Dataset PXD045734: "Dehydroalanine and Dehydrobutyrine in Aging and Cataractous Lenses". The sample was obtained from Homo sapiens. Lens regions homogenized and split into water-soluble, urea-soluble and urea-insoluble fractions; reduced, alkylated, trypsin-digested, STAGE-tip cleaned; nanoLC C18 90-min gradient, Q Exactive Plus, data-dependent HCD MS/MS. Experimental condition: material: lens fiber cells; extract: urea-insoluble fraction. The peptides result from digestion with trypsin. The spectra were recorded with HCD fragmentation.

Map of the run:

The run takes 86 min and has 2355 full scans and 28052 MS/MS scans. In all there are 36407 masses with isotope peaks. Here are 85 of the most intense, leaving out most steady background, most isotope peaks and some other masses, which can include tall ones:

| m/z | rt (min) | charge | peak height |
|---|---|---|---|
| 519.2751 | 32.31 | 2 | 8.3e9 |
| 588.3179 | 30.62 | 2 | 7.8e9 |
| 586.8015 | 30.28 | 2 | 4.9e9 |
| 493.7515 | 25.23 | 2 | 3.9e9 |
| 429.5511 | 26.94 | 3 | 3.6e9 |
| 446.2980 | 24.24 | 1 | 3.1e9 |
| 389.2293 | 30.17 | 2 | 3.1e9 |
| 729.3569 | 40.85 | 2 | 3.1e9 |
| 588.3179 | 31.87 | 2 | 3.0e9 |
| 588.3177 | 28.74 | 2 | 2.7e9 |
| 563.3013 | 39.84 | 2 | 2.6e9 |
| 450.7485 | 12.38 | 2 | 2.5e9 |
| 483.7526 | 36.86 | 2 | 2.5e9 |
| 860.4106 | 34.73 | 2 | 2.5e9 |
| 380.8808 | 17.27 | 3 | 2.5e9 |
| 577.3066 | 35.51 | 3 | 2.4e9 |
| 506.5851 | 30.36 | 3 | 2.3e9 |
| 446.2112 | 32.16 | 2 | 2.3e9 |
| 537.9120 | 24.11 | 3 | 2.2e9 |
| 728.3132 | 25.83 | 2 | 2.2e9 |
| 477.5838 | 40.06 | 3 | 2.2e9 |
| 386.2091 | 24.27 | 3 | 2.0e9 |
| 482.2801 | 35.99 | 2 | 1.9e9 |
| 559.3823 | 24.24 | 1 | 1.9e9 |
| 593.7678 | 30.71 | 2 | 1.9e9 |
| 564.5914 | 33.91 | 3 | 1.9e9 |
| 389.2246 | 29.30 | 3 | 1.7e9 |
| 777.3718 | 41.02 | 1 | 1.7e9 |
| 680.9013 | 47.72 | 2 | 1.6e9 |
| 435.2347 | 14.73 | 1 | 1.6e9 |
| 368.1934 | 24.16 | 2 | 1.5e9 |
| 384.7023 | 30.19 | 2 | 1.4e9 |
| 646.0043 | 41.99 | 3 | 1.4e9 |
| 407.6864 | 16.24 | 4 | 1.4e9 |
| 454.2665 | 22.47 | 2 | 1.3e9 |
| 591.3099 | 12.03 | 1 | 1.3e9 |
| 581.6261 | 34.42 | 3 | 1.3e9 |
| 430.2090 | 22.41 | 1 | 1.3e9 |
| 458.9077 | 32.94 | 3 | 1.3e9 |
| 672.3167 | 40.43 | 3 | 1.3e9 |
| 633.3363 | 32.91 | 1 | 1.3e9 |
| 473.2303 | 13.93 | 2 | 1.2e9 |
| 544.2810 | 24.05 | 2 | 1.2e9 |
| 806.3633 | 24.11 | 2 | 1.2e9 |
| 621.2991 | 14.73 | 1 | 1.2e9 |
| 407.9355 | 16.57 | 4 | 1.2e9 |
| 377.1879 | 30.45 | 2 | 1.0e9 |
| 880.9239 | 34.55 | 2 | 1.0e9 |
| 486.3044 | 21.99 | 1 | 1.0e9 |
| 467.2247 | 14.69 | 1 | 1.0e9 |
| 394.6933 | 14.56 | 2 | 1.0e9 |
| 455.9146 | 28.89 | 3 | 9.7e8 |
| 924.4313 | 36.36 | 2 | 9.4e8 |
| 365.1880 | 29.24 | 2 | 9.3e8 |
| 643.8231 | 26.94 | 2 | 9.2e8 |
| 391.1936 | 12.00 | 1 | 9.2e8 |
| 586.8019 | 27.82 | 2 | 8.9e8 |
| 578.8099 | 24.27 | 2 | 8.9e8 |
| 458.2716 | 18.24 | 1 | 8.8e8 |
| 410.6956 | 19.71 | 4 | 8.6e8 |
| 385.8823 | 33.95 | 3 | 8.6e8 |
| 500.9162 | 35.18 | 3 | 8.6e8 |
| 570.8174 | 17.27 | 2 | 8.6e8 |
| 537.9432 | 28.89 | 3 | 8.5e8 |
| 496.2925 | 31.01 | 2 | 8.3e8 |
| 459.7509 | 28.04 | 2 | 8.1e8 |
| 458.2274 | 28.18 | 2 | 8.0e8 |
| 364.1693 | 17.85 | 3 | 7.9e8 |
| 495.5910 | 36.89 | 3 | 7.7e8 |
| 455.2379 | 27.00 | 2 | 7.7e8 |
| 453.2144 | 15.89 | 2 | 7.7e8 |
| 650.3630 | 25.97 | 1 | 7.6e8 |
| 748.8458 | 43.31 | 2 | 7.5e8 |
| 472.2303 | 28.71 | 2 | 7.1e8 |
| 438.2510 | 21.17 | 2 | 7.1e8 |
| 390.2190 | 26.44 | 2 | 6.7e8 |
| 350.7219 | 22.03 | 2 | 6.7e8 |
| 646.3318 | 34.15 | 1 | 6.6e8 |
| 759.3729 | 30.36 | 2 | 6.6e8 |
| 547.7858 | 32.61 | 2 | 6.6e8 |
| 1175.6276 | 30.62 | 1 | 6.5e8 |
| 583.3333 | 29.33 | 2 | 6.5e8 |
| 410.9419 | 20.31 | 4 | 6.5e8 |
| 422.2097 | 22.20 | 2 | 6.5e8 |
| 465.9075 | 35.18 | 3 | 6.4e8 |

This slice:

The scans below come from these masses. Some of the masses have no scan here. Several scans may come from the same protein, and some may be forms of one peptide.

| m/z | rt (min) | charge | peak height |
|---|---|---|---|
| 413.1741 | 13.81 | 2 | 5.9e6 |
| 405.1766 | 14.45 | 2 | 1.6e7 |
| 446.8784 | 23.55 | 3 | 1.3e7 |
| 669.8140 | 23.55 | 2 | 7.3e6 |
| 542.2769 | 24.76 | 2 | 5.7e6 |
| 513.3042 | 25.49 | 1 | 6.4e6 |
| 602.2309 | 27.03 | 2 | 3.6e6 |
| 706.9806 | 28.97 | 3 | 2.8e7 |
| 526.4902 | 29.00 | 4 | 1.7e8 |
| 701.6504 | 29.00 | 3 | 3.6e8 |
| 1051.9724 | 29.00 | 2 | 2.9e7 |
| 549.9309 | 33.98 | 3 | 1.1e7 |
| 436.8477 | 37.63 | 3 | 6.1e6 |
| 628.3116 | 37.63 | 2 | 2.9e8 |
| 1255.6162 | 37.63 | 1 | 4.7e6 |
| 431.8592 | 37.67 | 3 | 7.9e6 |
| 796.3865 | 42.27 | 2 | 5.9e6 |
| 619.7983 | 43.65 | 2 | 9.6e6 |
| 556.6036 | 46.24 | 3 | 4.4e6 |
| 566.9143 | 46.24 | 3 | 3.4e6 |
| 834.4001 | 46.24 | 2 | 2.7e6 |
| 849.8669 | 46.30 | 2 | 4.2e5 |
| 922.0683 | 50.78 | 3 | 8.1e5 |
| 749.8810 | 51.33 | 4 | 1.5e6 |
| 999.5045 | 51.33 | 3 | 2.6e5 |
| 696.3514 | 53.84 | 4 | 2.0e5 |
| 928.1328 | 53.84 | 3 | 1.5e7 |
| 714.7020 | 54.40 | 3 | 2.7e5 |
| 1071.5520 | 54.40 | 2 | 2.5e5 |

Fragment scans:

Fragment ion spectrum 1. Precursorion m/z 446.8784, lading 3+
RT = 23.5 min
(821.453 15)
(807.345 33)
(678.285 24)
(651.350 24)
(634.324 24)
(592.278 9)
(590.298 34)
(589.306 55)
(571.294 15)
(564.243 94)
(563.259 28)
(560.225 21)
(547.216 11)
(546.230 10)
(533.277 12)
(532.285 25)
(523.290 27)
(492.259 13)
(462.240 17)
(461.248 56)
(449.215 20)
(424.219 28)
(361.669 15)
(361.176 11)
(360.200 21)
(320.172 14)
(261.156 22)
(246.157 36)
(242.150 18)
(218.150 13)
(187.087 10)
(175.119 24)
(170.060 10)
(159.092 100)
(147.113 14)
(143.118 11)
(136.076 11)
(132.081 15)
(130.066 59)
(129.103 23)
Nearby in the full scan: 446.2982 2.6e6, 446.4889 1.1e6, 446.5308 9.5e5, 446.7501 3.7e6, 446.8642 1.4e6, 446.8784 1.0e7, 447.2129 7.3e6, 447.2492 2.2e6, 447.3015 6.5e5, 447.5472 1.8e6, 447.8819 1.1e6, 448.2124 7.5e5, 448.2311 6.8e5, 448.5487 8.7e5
ID: RYQ[+0.9840]DWGATNAR, 0.99
Fragment ions: Imm-W 159.092, b4+ 564.243, y4+ 461.248, y6+ 589.306, y2+ 246.157, b6+ 807.345, y5+ 532.285, y1+ 175.119, y3+ 360.200, b3+ 449.215, y6-H2O+ 571.294, b2+ 320.172, b4-NH3+ 547.216, Imm-Y 136.076, b4-H2O+ 546.230

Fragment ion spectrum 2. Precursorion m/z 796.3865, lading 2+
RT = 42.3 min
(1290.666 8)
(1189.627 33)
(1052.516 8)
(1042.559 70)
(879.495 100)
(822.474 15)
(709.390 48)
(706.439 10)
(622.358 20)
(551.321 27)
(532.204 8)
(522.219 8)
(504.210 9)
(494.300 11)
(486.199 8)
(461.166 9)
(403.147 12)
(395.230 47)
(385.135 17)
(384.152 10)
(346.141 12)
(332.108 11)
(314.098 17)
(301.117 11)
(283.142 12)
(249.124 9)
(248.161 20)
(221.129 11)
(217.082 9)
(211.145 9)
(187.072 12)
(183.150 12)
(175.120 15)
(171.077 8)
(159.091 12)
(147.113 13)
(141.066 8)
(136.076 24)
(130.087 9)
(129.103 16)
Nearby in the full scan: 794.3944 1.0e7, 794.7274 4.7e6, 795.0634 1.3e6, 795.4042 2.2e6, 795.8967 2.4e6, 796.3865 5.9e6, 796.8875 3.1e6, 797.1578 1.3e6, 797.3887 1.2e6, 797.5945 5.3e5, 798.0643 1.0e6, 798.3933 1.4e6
ID: AN[+0.9840]N[+0.9840]TFYGLSAGVFTK, 0.98
Fragment ions: y9+ 879.495, y10+ 1042.559, y7+ 709.390, y3+ 395.230, y11+ 1189.627, y5+ 551.321, Imm-Y 136.076, y6+ 622.358, y2+ 248.161, b4-H2O+ 385.135, N[+0.9840]N[+0.9840]T-H2O internal 314.098, y1-H2O+ 129.103, y8+ 822.474, y1+ 147.113, b4+ 403.147, b2+ 187.072, N[+0.9840]N[+0.9840]T internal 332.108, y4+ 494.300, TF-CO internal 221.129, TF internal 249.124, y1-NH3+ 130.087, N[+0.9840]T internal 217.082, b5-H2O+ 532.204, y12+ 1290.666

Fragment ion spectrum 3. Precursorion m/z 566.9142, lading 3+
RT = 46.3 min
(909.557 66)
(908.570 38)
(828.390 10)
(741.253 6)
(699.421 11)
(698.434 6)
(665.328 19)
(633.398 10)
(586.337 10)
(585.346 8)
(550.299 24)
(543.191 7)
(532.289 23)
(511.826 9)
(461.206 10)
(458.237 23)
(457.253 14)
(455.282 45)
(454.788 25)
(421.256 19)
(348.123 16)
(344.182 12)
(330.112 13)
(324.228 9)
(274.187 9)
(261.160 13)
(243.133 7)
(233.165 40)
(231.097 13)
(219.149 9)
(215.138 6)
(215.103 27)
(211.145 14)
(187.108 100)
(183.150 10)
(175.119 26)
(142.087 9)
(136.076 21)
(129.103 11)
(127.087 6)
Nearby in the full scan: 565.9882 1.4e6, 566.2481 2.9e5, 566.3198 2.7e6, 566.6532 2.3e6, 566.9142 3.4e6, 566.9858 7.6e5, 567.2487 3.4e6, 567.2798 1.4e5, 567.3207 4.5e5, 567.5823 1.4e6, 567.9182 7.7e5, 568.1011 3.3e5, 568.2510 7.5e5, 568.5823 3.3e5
ID: IFVEESIYDEFVR and an iron(III) ion in place of three protons (+52.911 Da), position not fixed by the fragments, 0.90
Fragment ions: a2+ 233.165, y1+ 175.119, y4+ 550.299, y4-H2O+ 532.289, Imm-Y 136.076, y3+ 421.256, y5+ 665.328, b2+ 261.160, y6+ 828.390, y2+ 274.187

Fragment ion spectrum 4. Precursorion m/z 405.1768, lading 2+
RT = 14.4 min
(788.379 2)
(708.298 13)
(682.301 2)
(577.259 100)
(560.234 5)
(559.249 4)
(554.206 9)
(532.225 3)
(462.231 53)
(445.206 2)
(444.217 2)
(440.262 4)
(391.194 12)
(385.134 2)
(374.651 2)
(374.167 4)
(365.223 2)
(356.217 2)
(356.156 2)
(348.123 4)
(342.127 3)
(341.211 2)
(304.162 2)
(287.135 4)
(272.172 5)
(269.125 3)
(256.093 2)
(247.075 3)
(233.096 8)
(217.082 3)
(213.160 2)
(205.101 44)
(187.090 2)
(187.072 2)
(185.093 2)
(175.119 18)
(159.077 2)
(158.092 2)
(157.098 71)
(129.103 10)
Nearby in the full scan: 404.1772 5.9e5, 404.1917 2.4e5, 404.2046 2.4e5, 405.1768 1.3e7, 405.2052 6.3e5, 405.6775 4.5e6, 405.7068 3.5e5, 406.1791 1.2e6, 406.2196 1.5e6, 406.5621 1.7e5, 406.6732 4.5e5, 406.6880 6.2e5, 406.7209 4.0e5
ID: TMDASER, 0.99
Fragment ions: y5+ 577.259, y4+ 462.231, a2+ 205.101, y1+ 175.119, y6+ 708.298, y3+ 391.194, b2+ 233.096, y5-NH3+ 560.234, b3+ 348.123, y2-NH3+ 287.135, y3-NH3+ 374.167, y5-H2O+ 559.249, MD internal 247.075, SE internal 217.082, y1-NH3+ 158.092, y2+ 304.162, y4-NH3+ 445.206, y4-H2O+ 444.217, AS internal 159.077, DA internal 187.072

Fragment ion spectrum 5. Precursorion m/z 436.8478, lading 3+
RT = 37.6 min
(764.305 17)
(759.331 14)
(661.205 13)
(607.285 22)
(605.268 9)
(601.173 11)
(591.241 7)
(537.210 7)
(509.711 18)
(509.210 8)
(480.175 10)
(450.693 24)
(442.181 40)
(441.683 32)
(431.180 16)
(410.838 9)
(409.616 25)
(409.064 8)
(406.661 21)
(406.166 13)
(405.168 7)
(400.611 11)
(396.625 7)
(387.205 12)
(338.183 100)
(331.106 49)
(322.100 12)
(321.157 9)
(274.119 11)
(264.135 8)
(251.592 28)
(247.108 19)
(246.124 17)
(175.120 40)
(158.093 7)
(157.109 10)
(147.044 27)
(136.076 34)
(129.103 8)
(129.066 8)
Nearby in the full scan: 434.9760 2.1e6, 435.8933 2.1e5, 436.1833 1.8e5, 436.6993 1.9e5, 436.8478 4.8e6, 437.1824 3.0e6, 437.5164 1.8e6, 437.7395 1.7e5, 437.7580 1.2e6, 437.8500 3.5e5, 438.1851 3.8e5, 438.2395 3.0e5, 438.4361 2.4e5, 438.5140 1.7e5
ID: QYLLMPGDYR with an iron(III) ion in place of three protons (+52.911 Da); the site is not settled, 0.40 or another sequence or form, 0.60
Fragment ions: y2+ 338.183, y1+ 175.120, Imm-Y 136.076, b3-H2O+ 387.205, b2-H2O+ 274.119, y1-H2O+ 157.109, y2-NH3+ 321.157, y8++ 509.210, a2+ 264.135, y1-NH3+ 158.093

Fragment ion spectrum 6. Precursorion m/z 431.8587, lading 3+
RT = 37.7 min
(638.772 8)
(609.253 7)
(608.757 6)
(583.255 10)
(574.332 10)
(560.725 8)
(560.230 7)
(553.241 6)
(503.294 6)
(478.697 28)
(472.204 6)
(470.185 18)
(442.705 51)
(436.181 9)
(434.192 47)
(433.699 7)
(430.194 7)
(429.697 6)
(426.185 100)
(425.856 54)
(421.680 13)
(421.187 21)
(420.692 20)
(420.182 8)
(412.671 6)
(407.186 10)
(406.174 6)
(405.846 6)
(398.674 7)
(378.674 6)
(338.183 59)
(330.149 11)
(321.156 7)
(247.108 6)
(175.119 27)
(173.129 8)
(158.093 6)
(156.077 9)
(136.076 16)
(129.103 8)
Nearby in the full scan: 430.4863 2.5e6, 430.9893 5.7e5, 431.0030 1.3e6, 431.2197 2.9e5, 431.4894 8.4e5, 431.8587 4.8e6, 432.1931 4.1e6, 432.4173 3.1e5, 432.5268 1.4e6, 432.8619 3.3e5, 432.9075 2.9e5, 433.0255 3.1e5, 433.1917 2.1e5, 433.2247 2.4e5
ID: QYLLMPGDYR + a calcium ion in place of two protons (+37.947 Da) (site open), 0.30 or another sequence or form, 0.70
Fragment ions: parent-NH3+++ 426.185, y2+ 338.183, parent-H2O+++ 425.856, y1+ 175.119, Imm-Y 136.076, y9++ 583.255, y7-H2O++ 436.181, y2-NH3+ 321.156, y1-NH3+ 158.093

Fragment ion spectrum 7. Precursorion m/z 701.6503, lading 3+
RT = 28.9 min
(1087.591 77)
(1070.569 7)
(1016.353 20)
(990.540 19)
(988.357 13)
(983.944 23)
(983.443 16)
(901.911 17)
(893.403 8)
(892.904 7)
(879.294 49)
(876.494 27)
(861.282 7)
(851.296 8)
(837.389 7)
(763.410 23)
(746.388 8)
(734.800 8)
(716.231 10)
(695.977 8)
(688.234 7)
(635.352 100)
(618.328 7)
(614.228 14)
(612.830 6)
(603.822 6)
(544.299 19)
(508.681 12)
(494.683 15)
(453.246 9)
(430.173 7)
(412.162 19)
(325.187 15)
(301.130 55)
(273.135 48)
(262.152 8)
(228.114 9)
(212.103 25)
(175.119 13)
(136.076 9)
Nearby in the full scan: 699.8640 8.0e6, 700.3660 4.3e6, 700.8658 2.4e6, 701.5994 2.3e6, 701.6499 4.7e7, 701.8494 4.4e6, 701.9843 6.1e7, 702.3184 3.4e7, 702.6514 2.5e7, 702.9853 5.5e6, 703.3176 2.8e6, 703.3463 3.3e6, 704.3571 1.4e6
ID: HYEC[+57.0215]SSDHPNLQPYLSR, 0.99
Fragment ions: y5+ 635.352, y9+ 1087.591, b2+ 301.130, b7+ 879.294, a2+ 273.135, y7+ 876.494, PN internal 212.103, y6+ 763.410, y16++ M+1 983.944, b8+ 1016.353, y8+ 990.540, y9++ 544.299, b3-H2O+ 412.162, y15++ 901.911, y16++ 983.443, PNL internal 325.187, b10++ 614.228, a8+ 988.357, y1+ 175.119, b8++ 508.681, PNLQ internal 453.246, Imm-Y 136.076, y15-NH3++ 893.403, y6-NH3+ 746.388, a7+ 851.296, y2+ 262.152, b12++ 734.800, parent-NH3+++ 695.977, y5-NH3+ 618.328, b3+ 430.173, y9-NH3+ 1070.569, b7-H2O+ 861.282, y15-H2O++ 892.904, y14++ 837.389, y10++ 612.830, y10-H2O++ 603.822

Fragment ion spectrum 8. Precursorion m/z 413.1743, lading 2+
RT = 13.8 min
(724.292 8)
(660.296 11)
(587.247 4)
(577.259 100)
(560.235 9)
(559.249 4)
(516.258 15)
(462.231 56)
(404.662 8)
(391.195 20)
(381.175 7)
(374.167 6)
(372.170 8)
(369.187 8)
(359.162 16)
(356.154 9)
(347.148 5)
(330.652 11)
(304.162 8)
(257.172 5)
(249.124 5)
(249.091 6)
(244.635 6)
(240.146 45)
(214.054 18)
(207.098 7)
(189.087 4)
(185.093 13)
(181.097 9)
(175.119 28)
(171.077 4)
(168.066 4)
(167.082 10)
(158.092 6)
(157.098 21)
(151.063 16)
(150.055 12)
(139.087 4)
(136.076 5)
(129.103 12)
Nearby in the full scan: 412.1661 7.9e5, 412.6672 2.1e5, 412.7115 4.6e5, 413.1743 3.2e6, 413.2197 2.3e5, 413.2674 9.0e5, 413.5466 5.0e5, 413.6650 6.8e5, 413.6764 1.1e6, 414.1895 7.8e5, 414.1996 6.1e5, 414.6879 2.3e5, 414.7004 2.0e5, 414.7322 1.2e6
Against scan 4, this peptide measures about 16.00 Da heavier. Shared peaks include that scan's y1+, y2+, y3+, y4+ and y5+. Moved by the same mass: that scan's b2+ to 249.091, y6+ to 724.292.
ID: TM[+15.9949]DASER, 0.99
Fragment ions: y5+ 577.259, y4+ 462.231, y1+ 175.119, y3+ 391.195, b2-CH4SO+ 185.093, y6-CH4SO+ 660.296, y5-NH3+ 560.235, y6+ 724.292, parent-NH3++ 404.662, y2+ 304.162, parent-CH4SO++ 381.175, b2+ 249.091, y1-NH3+ 158.092, y3-NH3+ 374.167, y5-H2O+ 559.249

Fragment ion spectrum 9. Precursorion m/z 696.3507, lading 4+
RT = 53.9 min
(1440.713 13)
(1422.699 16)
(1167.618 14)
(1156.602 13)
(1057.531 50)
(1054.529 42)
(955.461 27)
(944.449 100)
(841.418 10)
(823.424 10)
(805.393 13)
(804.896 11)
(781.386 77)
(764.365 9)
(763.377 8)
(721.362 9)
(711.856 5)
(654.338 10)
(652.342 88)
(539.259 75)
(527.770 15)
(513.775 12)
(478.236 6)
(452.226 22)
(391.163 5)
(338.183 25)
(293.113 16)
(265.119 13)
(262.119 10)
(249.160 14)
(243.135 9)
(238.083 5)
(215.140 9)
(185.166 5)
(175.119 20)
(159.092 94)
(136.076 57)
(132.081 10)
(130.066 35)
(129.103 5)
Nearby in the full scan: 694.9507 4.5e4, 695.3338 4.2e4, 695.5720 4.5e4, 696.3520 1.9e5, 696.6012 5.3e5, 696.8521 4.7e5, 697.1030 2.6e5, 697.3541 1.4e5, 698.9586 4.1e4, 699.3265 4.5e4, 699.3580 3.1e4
ID: FNEIHSLNVLEGSWVLYELSNYR, 0.99
Fragment ions: y7+ 944.449, Imm-W 159.092, y5+ 652.342, y6+ 781.386, y4+ 539.259, Imm-Y 136.076, y8+ 1057.531, b9+ 1054.529, b8+ 955.461, y2+ 338.183, y3+ 452.226, y1+ 175.119, b13-H2O+ 1422.699, YE internal 293.113, b9++ 527.770, b10+ 1167.618, YE-CO internal 265.119, b13+ 1440.713, y9+ 1156.602, b14-NH3++ 805.393, b14-H2O++ 804.896, b7+ 841.418, b2+ 262.119, EI-CO internal 215.140, EI internal 243.135, y6-NH3+ 764.365, y6-H2O+ 763.377, b8++ 478.236, b13-H2O++ 711.856, b3+ 391.163

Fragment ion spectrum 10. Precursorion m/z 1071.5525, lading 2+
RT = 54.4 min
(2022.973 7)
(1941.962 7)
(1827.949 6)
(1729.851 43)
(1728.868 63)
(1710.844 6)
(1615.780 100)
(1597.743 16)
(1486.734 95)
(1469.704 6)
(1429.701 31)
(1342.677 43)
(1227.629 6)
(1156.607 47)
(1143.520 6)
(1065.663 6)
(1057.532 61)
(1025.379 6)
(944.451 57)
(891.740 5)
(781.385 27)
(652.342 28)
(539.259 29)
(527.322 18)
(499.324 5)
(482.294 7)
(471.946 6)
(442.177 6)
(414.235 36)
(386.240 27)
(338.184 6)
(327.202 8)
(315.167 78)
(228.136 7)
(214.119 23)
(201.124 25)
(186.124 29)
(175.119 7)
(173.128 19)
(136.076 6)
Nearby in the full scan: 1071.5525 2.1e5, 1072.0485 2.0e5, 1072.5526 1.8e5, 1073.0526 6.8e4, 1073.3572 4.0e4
Relative to scan 9, this peptide measures about 640.28 Da lighter. Recurring here: that scan's y1+, y2+, y4+, y5+, y6+, y7+, y8+ and y9+. Moved by the same mass: scan 9's b10+ to 527.322 (b5+ here).
ID: SLNVLEGSWVLYELSNYR, 0.99
Fragment ions: y13+ 1615.780, y12+ 1486.734, b3+ 315.167, y14+ 1728.868, y8+ 1057.532, y7+ 944.451, y9+ 1156.607, y10+ 1342.677, b4+ 414.235, y11+ 1429.701, y4+ 539.259, NV-CO internal 186.124, y5+ 652.342, y6+ 781.385, a4+ 386.240, b2+ 201.124, NV internal 214.119, a2+ 173.128, b5+ 527.322, LNV internal 327.202, y1+ 175.119, LN internal 228.136, y16+ 1941.962, y12-NH3+ 1469.704, Imm-Y 136.076, y15+ 1827.949, y14-H2O+ 1710.844, y2+ 338.184, a5+ 499.324

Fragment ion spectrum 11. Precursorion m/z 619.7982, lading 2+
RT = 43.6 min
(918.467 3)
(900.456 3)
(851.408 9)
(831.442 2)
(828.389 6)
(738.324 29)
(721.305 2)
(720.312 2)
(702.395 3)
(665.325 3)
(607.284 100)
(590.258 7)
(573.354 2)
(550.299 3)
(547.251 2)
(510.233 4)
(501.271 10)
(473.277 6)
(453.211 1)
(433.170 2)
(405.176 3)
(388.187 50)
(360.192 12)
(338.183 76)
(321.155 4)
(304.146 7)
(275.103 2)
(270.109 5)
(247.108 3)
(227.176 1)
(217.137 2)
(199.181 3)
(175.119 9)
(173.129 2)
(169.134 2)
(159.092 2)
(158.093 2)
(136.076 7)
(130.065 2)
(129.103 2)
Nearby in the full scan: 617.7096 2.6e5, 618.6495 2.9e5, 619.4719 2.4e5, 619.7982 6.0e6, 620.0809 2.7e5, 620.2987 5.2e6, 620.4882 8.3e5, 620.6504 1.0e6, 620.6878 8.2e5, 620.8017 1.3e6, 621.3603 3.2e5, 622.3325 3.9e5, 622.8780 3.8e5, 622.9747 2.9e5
ID: [-17.0265]-QYLLMPGDYR, 0.99
Fragment ions: y5+ 607.284, y2+ 338.183, b3+ 388.187, y6+ 738.324, a3+ 360.192, b4+ 501.271, y1+ 175.119, y7+ 851.408, y5-NH3+ 590.258, y5++ 304.146, Imm-Y 136.076, a4+ 473.277, PGD internal 270.109, y4+ 510.233, y2-NH3+ 321.155, a2+ 247.108, LL-CO internal 199.181, y6-NH3+ 721.305, y1-NH3+ 158.093, b2+ 275.103, PGDY internal 433.170, y6-H2O+ 720.312, LL internal 227.176, y3+ 453.211

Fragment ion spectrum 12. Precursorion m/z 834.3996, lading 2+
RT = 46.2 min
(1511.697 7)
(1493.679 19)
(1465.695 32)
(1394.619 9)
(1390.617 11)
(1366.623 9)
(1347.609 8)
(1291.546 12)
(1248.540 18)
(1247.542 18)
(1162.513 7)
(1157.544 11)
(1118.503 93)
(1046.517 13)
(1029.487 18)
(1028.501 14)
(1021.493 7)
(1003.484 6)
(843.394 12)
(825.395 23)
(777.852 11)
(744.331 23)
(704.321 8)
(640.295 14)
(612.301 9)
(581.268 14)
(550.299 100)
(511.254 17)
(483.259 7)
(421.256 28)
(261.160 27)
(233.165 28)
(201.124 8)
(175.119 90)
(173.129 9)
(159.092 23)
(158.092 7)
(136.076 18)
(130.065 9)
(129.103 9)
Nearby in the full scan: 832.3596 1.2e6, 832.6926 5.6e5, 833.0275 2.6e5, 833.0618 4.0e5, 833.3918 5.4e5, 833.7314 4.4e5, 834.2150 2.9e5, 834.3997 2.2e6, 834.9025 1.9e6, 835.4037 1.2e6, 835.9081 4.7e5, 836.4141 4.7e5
Relative to scan 3, the neutral mass is about 30.94 Da lighter. The peaks in common include scan 3's b2+, y1+, y3+ and y4+.
ID: IFVEESIYDEFVR and a sodium ion in place of a proton (+21.982 Da), position not fixed by the fragments, 0.90
Fragment ions: y4+ 550.299, b9+ 1118.503, y1+ 175.119, a12+ 1465.695, y3+ 421.256, a2+ 233.165, b2+ 261.160, parent-H2O++ 825.395, b12+ 1493.679, Imm-Y 136.076, b10+ M+1 1248.540, b10+ 1247.542, b4+ 511.254, y8+ 1028.501, b5+ 640.295, y10-NH3+ 1291.546, y9+ 1157.544, y11-NH3+ 1390.617, y12++ 777.852, a5+ 612.301, b11+ 1394.619, SI-CO internal 173.129, a11+ 1366.623, y11++ 704.321, SI internal 201.124, y1-NH3+ 158.092, a4+ 483.259, b8+ 1003.484

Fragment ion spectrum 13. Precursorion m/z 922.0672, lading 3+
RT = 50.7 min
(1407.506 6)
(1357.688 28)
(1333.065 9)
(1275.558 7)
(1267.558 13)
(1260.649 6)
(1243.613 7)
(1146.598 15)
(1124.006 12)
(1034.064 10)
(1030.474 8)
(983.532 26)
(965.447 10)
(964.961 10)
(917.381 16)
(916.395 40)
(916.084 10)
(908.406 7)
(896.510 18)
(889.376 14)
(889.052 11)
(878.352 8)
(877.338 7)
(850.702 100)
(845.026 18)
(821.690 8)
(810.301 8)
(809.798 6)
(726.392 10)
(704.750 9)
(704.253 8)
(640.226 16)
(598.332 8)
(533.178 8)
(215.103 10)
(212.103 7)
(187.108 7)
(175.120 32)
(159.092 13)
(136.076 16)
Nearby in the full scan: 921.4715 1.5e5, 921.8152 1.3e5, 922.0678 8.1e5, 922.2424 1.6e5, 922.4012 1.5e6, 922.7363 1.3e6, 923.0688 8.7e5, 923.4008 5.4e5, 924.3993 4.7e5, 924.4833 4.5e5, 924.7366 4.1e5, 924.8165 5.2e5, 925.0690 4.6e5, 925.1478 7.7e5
ID: VDSGC[+57.0215]WMLYEQPNYSGLQYFLR with a calcium ion in place of two protons (+37.947 Da) (unlocalised), 0.90
Fragment ions: y20+++ 850.702, parent-NH3+++ 916.395, y1+ 175.120, y11+ 1357.688, y8+ 983.532, y7+ 896.510, Imm-Y 136.076, y9+ 1146.598, Imm-W 159.092, y21+++ 889.052, y15++ 964.961, y5+ 726.392, b2+ 215.103, y21++ 1333.065, y4+ 598.332, y16++ 1030.474, y19+++ 821.690, y14++ 908.406, PN internal 212.103, y10-NH3+ 1243.613, y20++ 1275.558, a2+ 187.108, b11+ 1407.506, y10+ 1260.649

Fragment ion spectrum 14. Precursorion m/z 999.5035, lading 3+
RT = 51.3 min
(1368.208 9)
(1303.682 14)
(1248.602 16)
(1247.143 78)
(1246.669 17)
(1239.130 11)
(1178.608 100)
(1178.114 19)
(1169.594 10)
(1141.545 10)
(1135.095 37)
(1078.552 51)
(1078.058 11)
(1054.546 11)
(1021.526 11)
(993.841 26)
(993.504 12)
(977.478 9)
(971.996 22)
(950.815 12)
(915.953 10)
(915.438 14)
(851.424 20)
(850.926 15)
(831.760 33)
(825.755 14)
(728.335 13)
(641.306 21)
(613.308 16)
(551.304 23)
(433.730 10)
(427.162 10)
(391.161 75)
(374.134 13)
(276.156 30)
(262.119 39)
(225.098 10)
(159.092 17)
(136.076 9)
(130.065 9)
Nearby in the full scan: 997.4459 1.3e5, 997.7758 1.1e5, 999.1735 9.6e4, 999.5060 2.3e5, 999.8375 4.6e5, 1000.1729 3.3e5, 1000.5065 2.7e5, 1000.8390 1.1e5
Against scan 9, this peptide measures about 214.11 Da heavier. Shared peaks include scan 9's b2+, b3+ and b9+.
ID: FNEIHSLNVLEGSWVLYELSN[+0.9840]YRGR, 0.98
Fragment ions: y20++ 1178.608, y21++ 1247.143, b3+ 391.161, y18++ 1078.552, b2+ 262.119, y19++ 1135.095, y4++ 276.156, parent-NH3+++ 993.841, y4+ 551.304, y16++ 971.996, b5+ 641.306, y14++ M+1 851.424, Imm-W 159.092, a5+ 613.308, y14++ 850.926, y22++ 1303.682, y15++ 915.438, b6+ 728.335, b3-NH3+ 374.134, parent-H2O+++ 993.504, y17++ 1021.526, b9+ 1054.546, y9-NH3+ 1141.545, y7++ 433.730, HS internal 225.098, y20-H2O++ 1169.594, y23++ 1368.208, y8-H2O+ 977.478, Imm-Y 136.076

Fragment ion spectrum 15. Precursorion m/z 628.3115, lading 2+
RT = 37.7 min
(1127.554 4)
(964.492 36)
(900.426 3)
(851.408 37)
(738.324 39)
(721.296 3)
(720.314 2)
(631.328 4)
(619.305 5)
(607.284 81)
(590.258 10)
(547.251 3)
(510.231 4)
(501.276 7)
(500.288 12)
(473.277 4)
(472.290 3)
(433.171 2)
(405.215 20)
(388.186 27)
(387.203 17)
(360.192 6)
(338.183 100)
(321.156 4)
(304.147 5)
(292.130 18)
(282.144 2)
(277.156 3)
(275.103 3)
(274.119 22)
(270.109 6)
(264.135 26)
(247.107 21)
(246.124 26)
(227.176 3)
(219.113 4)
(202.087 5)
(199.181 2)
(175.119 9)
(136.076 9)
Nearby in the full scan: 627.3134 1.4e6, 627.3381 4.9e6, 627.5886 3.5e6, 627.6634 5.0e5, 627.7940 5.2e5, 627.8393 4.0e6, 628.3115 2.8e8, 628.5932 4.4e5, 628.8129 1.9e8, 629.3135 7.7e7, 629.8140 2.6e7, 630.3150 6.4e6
Against scan 11, this peptide measures about 17.03 Da heavier. The peaks in common include that scan's y1+, y2+, y4+, y5+, y5++, y6+ and y7+. Shifted by that mass: scan 11's b2+ to 292.130, b3+ to 405.215.
ID: QYLLMPGDYR, 0.99
Fragment ions: y2+ 338.183, y5+ 607.284, y6+ 738.324, y7+ 851.408, y8+ 964.492, b3-NH3+ 388.186, a2+ 264.135, b2-H2O+ 274.119, b3+ 405.215, b2+ 292.130, b3-H2O+ 387.203, b4-H2O+ 500.288, y5-NH3+ 590.258, y1+ 175.119, Imm-Y 136.076, b4-NH3+ 501.276, PGD internal 270.109, parent-H2O++ 619.305, y5++ 304.147, y9+ 1127.554, y4+ 510.231, y2-NH3+ 321.156, b5-H2O+ 631.328, b8-H2O+ 900.426, b2-NH3+ 275.103, YL internal 277.156, y6-NH3+ 721.296, LL internal 227.176, PGDY internal 433.171, LL-CO internal 199.181, y6-H2O+ 720.314

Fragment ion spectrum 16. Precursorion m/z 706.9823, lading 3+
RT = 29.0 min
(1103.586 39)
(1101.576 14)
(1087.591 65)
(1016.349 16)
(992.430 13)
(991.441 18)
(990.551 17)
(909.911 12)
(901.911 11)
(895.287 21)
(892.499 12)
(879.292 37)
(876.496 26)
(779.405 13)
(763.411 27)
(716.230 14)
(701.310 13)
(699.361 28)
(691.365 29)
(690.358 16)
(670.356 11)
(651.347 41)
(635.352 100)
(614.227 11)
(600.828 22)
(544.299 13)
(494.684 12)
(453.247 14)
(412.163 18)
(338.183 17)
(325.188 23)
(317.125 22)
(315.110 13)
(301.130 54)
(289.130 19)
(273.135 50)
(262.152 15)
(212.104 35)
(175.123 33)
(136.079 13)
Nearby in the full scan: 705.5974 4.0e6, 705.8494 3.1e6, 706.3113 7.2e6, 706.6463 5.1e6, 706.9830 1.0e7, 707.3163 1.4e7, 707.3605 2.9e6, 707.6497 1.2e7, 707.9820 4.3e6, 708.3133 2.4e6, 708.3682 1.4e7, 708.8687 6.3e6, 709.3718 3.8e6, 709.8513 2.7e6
ID: HYEC[+57.0215]SSDH[+15.9949]PNLQPYLSR, 0.25 or HYEC[+57.0215]SSDHPNLQP[+15.9949]YLSR, 0.25 or HYEC[+57.0215]SSDHP[+15.9949]NLQPYLSR, 0.20 or another sequence or form, 0.30
Positional isomers that this scan does not fully resolve.
Fragment ions, taking the likeliest candidate: y5+ 635.352, y9+ 1087.591, b2+ 301.130, a2+ 273.135, b7+ 879.292, PN internal 212.104, y6+ 763.411, y7+ 876.496, PNL internal 325.188, y16++ 991.441, b3-H2O+ 412.163, y2+ 262.152, PNLQ internal 453.247, y9++ 544.299, parent-NH3+++ 701.310, y15++ 909.911

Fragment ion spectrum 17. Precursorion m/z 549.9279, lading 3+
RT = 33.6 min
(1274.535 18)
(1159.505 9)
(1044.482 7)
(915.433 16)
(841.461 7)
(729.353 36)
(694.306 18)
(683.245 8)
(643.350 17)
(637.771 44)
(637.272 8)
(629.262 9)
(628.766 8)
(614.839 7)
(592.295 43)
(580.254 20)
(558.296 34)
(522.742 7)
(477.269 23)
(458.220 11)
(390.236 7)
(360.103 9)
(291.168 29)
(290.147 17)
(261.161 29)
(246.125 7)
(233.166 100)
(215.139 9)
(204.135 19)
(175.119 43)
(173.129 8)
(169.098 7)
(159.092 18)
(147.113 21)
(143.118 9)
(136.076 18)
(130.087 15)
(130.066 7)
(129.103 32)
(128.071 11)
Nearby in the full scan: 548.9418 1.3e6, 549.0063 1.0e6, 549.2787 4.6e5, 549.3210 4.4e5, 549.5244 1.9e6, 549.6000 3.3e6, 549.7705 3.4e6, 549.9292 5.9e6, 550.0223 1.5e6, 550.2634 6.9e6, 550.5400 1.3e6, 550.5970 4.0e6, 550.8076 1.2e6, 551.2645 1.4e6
ID: IFIN[+0.9840]N[+0.9840]EWHDSVSGK, 0.99
Fragment ions: a2+ 233.166, y11++ 637.771, y6+ 592.295, y7+ 729.353, y1-H2O+ 129.103, b2+ 261.161, y3+ 291.168, y5+ 477.269, y1+ 147.113, y10++ 580.254, y2+ 204.135, y12++ 694.306, Imm-W 159.092, y11+ 1274.535, y8+ 915.433, y1-NH3+ 130.087, y8++ 458.220, N[+0.9840]N[+0.9840]E internal 360.103, y11-NH3++ 629.262, y10+ 1159.505, y11-H2O++ 628.766, y4+ 390.236, y9++ 522.742, y9+ 1044.482

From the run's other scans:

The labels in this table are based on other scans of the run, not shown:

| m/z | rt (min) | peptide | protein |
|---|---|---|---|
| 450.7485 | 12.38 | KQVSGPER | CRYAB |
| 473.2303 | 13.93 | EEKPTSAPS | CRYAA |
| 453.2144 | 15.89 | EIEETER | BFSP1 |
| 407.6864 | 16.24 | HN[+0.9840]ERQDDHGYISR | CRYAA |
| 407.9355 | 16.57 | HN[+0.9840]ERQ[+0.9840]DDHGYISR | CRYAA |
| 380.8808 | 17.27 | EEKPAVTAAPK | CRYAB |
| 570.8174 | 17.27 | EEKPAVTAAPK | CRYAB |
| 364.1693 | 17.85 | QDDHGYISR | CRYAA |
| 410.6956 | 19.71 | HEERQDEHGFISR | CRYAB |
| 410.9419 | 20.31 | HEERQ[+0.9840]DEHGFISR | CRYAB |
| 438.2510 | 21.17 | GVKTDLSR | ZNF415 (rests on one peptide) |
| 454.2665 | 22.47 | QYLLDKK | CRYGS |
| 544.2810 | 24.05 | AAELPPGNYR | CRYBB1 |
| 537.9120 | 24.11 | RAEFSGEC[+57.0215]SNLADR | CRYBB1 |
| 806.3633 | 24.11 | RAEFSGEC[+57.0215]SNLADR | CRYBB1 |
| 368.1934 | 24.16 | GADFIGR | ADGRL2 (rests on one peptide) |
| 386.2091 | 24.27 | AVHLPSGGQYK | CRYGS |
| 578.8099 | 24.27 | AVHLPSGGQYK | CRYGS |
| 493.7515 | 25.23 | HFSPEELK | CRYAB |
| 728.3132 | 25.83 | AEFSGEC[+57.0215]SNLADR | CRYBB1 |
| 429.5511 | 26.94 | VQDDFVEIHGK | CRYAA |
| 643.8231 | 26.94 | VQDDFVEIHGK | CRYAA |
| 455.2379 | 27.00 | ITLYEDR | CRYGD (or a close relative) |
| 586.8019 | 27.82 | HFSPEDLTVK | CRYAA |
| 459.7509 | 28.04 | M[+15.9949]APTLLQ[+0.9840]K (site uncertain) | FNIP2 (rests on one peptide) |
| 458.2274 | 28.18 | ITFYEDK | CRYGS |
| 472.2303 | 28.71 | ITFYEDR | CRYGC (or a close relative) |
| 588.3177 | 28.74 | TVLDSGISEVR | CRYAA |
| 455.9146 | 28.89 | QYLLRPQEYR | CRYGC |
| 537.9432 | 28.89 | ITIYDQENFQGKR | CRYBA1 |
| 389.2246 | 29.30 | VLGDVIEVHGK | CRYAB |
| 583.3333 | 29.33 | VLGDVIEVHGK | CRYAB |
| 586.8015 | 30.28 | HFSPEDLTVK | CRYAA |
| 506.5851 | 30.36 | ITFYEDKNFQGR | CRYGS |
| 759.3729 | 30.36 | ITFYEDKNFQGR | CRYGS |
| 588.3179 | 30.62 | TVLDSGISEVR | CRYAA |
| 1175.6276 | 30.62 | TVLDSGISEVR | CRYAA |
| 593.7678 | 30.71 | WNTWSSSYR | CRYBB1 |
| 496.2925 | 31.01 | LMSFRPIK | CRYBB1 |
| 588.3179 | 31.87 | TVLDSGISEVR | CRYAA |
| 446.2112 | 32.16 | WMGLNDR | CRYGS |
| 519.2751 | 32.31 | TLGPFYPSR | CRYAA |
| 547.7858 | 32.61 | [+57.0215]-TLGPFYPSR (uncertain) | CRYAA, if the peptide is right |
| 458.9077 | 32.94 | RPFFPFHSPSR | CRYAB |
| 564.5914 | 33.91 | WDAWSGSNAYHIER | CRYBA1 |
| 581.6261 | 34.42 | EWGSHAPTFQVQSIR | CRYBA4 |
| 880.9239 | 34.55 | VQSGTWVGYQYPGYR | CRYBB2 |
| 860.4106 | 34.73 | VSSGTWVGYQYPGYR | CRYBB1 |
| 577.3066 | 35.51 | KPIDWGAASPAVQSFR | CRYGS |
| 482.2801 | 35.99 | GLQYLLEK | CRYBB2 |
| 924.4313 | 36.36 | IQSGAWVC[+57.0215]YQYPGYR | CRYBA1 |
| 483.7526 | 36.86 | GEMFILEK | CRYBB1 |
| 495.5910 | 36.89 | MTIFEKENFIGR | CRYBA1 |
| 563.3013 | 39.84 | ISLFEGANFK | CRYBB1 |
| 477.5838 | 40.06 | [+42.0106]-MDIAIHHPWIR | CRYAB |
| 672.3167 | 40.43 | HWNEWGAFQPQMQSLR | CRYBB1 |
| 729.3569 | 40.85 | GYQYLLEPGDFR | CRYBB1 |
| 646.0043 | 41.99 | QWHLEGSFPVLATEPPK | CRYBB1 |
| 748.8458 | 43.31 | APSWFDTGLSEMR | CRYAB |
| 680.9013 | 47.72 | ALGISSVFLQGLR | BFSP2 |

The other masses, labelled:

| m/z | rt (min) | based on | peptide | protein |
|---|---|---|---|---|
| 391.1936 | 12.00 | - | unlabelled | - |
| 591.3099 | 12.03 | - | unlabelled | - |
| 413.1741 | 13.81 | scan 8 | TM[+15.9949]DASER | ALDH1A1 |
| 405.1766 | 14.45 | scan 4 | TMDASER | ALDH1A1 |
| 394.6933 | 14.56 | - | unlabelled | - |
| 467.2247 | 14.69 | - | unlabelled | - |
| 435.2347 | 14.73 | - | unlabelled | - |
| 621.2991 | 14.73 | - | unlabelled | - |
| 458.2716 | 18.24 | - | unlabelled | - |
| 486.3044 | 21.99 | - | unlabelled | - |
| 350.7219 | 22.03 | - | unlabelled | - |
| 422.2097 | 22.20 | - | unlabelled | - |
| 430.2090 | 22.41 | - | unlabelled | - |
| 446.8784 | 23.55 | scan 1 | RYQ[+0.9840]DWGATNAR | CRYGD |
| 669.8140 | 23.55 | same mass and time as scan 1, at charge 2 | RYQ[+0.9840]DWGATNAR | CRYGD |
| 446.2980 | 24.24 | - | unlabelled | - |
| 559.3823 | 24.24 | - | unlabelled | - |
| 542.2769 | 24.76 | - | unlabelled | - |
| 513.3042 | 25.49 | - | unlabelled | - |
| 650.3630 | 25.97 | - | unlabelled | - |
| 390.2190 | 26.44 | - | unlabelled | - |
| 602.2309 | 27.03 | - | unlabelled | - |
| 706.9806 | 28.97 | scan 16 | HYEC[+57.0215]SSDH[+15.9949]PNLQPYLSR (only a guess) | CRYGD, if the peptide is right |
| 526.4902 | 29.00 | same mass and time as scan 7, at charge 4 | HYEC[+57.0215]SSDHPNLQPYLSR | CRYGD |
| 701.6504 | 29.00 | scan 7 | HYEC[+57.0215]SSDHPNLQPYLSR | CRYGD |
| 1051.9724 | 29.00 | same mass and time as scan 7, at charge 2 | HYEC[+57.0215]SSDHPNLQPYLSR | CRYGD |
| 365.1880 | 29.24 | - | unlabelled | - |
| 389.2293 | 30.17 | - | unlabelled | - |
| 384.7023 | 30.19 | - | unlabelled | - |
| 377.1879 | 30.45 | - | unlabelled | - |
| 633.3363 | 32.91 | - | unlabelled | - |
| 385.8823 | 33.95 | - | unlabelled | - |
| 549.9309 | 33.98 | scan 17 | IFIN[+0.9840]N[+0.9840]EWHDSVSGK | ALDH1A1 |
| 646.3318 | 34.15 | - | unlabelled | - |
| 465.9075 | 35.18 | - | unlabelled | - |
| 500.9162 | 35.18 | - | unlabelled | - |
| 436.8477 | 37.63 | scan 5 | QYLLMPGDYR and an iron(III) ion in place of three protons (+52.911 Da), position not fixed by the fragments (only a guess) | CRYGD, if the peptide is right |
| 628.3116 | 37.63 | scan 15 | QYLLMPGDYR | CRYGD |
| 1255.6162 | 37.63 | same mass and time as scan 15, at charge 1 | QYLLMPGDYR | CRYGD |
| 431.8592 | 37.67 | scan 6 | QYLLMPGDYR, carrying a calcium ion in place of two protons (+37.947 Da) at an undetermined site (only a guess) | CRYGD, if the peptide is right |
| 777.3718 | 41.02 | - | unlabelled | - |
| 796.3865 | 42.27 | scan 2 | AN[+0.9840]N[+0.9840]TFYGLSAGVFTK | ALDH1A1 |
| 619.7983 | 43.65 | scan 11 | [-17.0265]-QYLLMPGDYR | CRYGD |
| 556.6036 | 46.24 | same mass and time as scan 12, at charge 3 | IFVEESIYDEFVR with a sodium ion in place of a proton (+21.982 Da); the site is not settled | ALDH1A1 |
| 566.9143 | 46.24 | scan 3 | IFVEESIYDEFVR + an iron(III) ion in place of three protons (+52.911 Da) (site open) | ALDH1A1 |
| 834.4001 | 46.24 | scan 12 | IFVEESIYDEFVR plus a sodium ion in place of a proton (+21.982 Da), site not determined | ALDH1A1 |
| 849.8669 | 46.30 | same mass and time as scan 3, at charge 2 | IFVEESIYDEFVR + an iron(III) ion in place of three protons (+52.911 Da) (site open) | ALDH1A1 |
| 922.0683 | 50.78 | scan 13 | VDSGC[+57.0215]WMLYEQPNYSGLQYFLR with a calcium ion in place of two protons (+37.947 Da); the site is not settled | CRYGD |
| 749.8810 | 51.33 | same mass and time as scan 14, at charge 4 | FNEIHSLNVLEGSWVLYELSN[+0.9840]YRGR | CRYGD |
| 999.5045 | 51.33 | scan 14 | FNEIHSLNVLEGSWVLYELSN[+0.9840]YRGR | CRYGD |
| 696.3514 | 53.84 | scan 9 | FNEIHSLNVLEGSWVLYELSNYR | CRYGD |
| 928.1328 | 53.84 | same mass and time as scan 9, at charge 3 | FNEIHSLNVLEGSWVLYELSNYR | CRYGD |
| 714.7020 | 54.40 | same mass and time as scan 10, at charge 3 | SLNVLEGSWVLYELSNYR | CRYGD |
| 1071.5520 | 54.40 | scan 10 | SLNVLEGSWVLYELSNYR | CRYGD |

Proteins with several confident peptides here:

- Scans 1, 7, 9, 10, 11, 13, 14 and 15: 7 peptides of Gamma-crystallin D (CRYGD, P07320). These scans cover residues 16-32, 38-59 and 118-163 of its 174 residues. Scans 5, 6 and 16 may belong here too.
- Scans 2, 3, 4, 8, 12 and 17: 4 peptides of Aldehyde dehydrogenase 1A1 (ALDH1A1, P00352). These scans cover residues 23-36, 79-85, 309-321 and 421-435 of its 501 residues.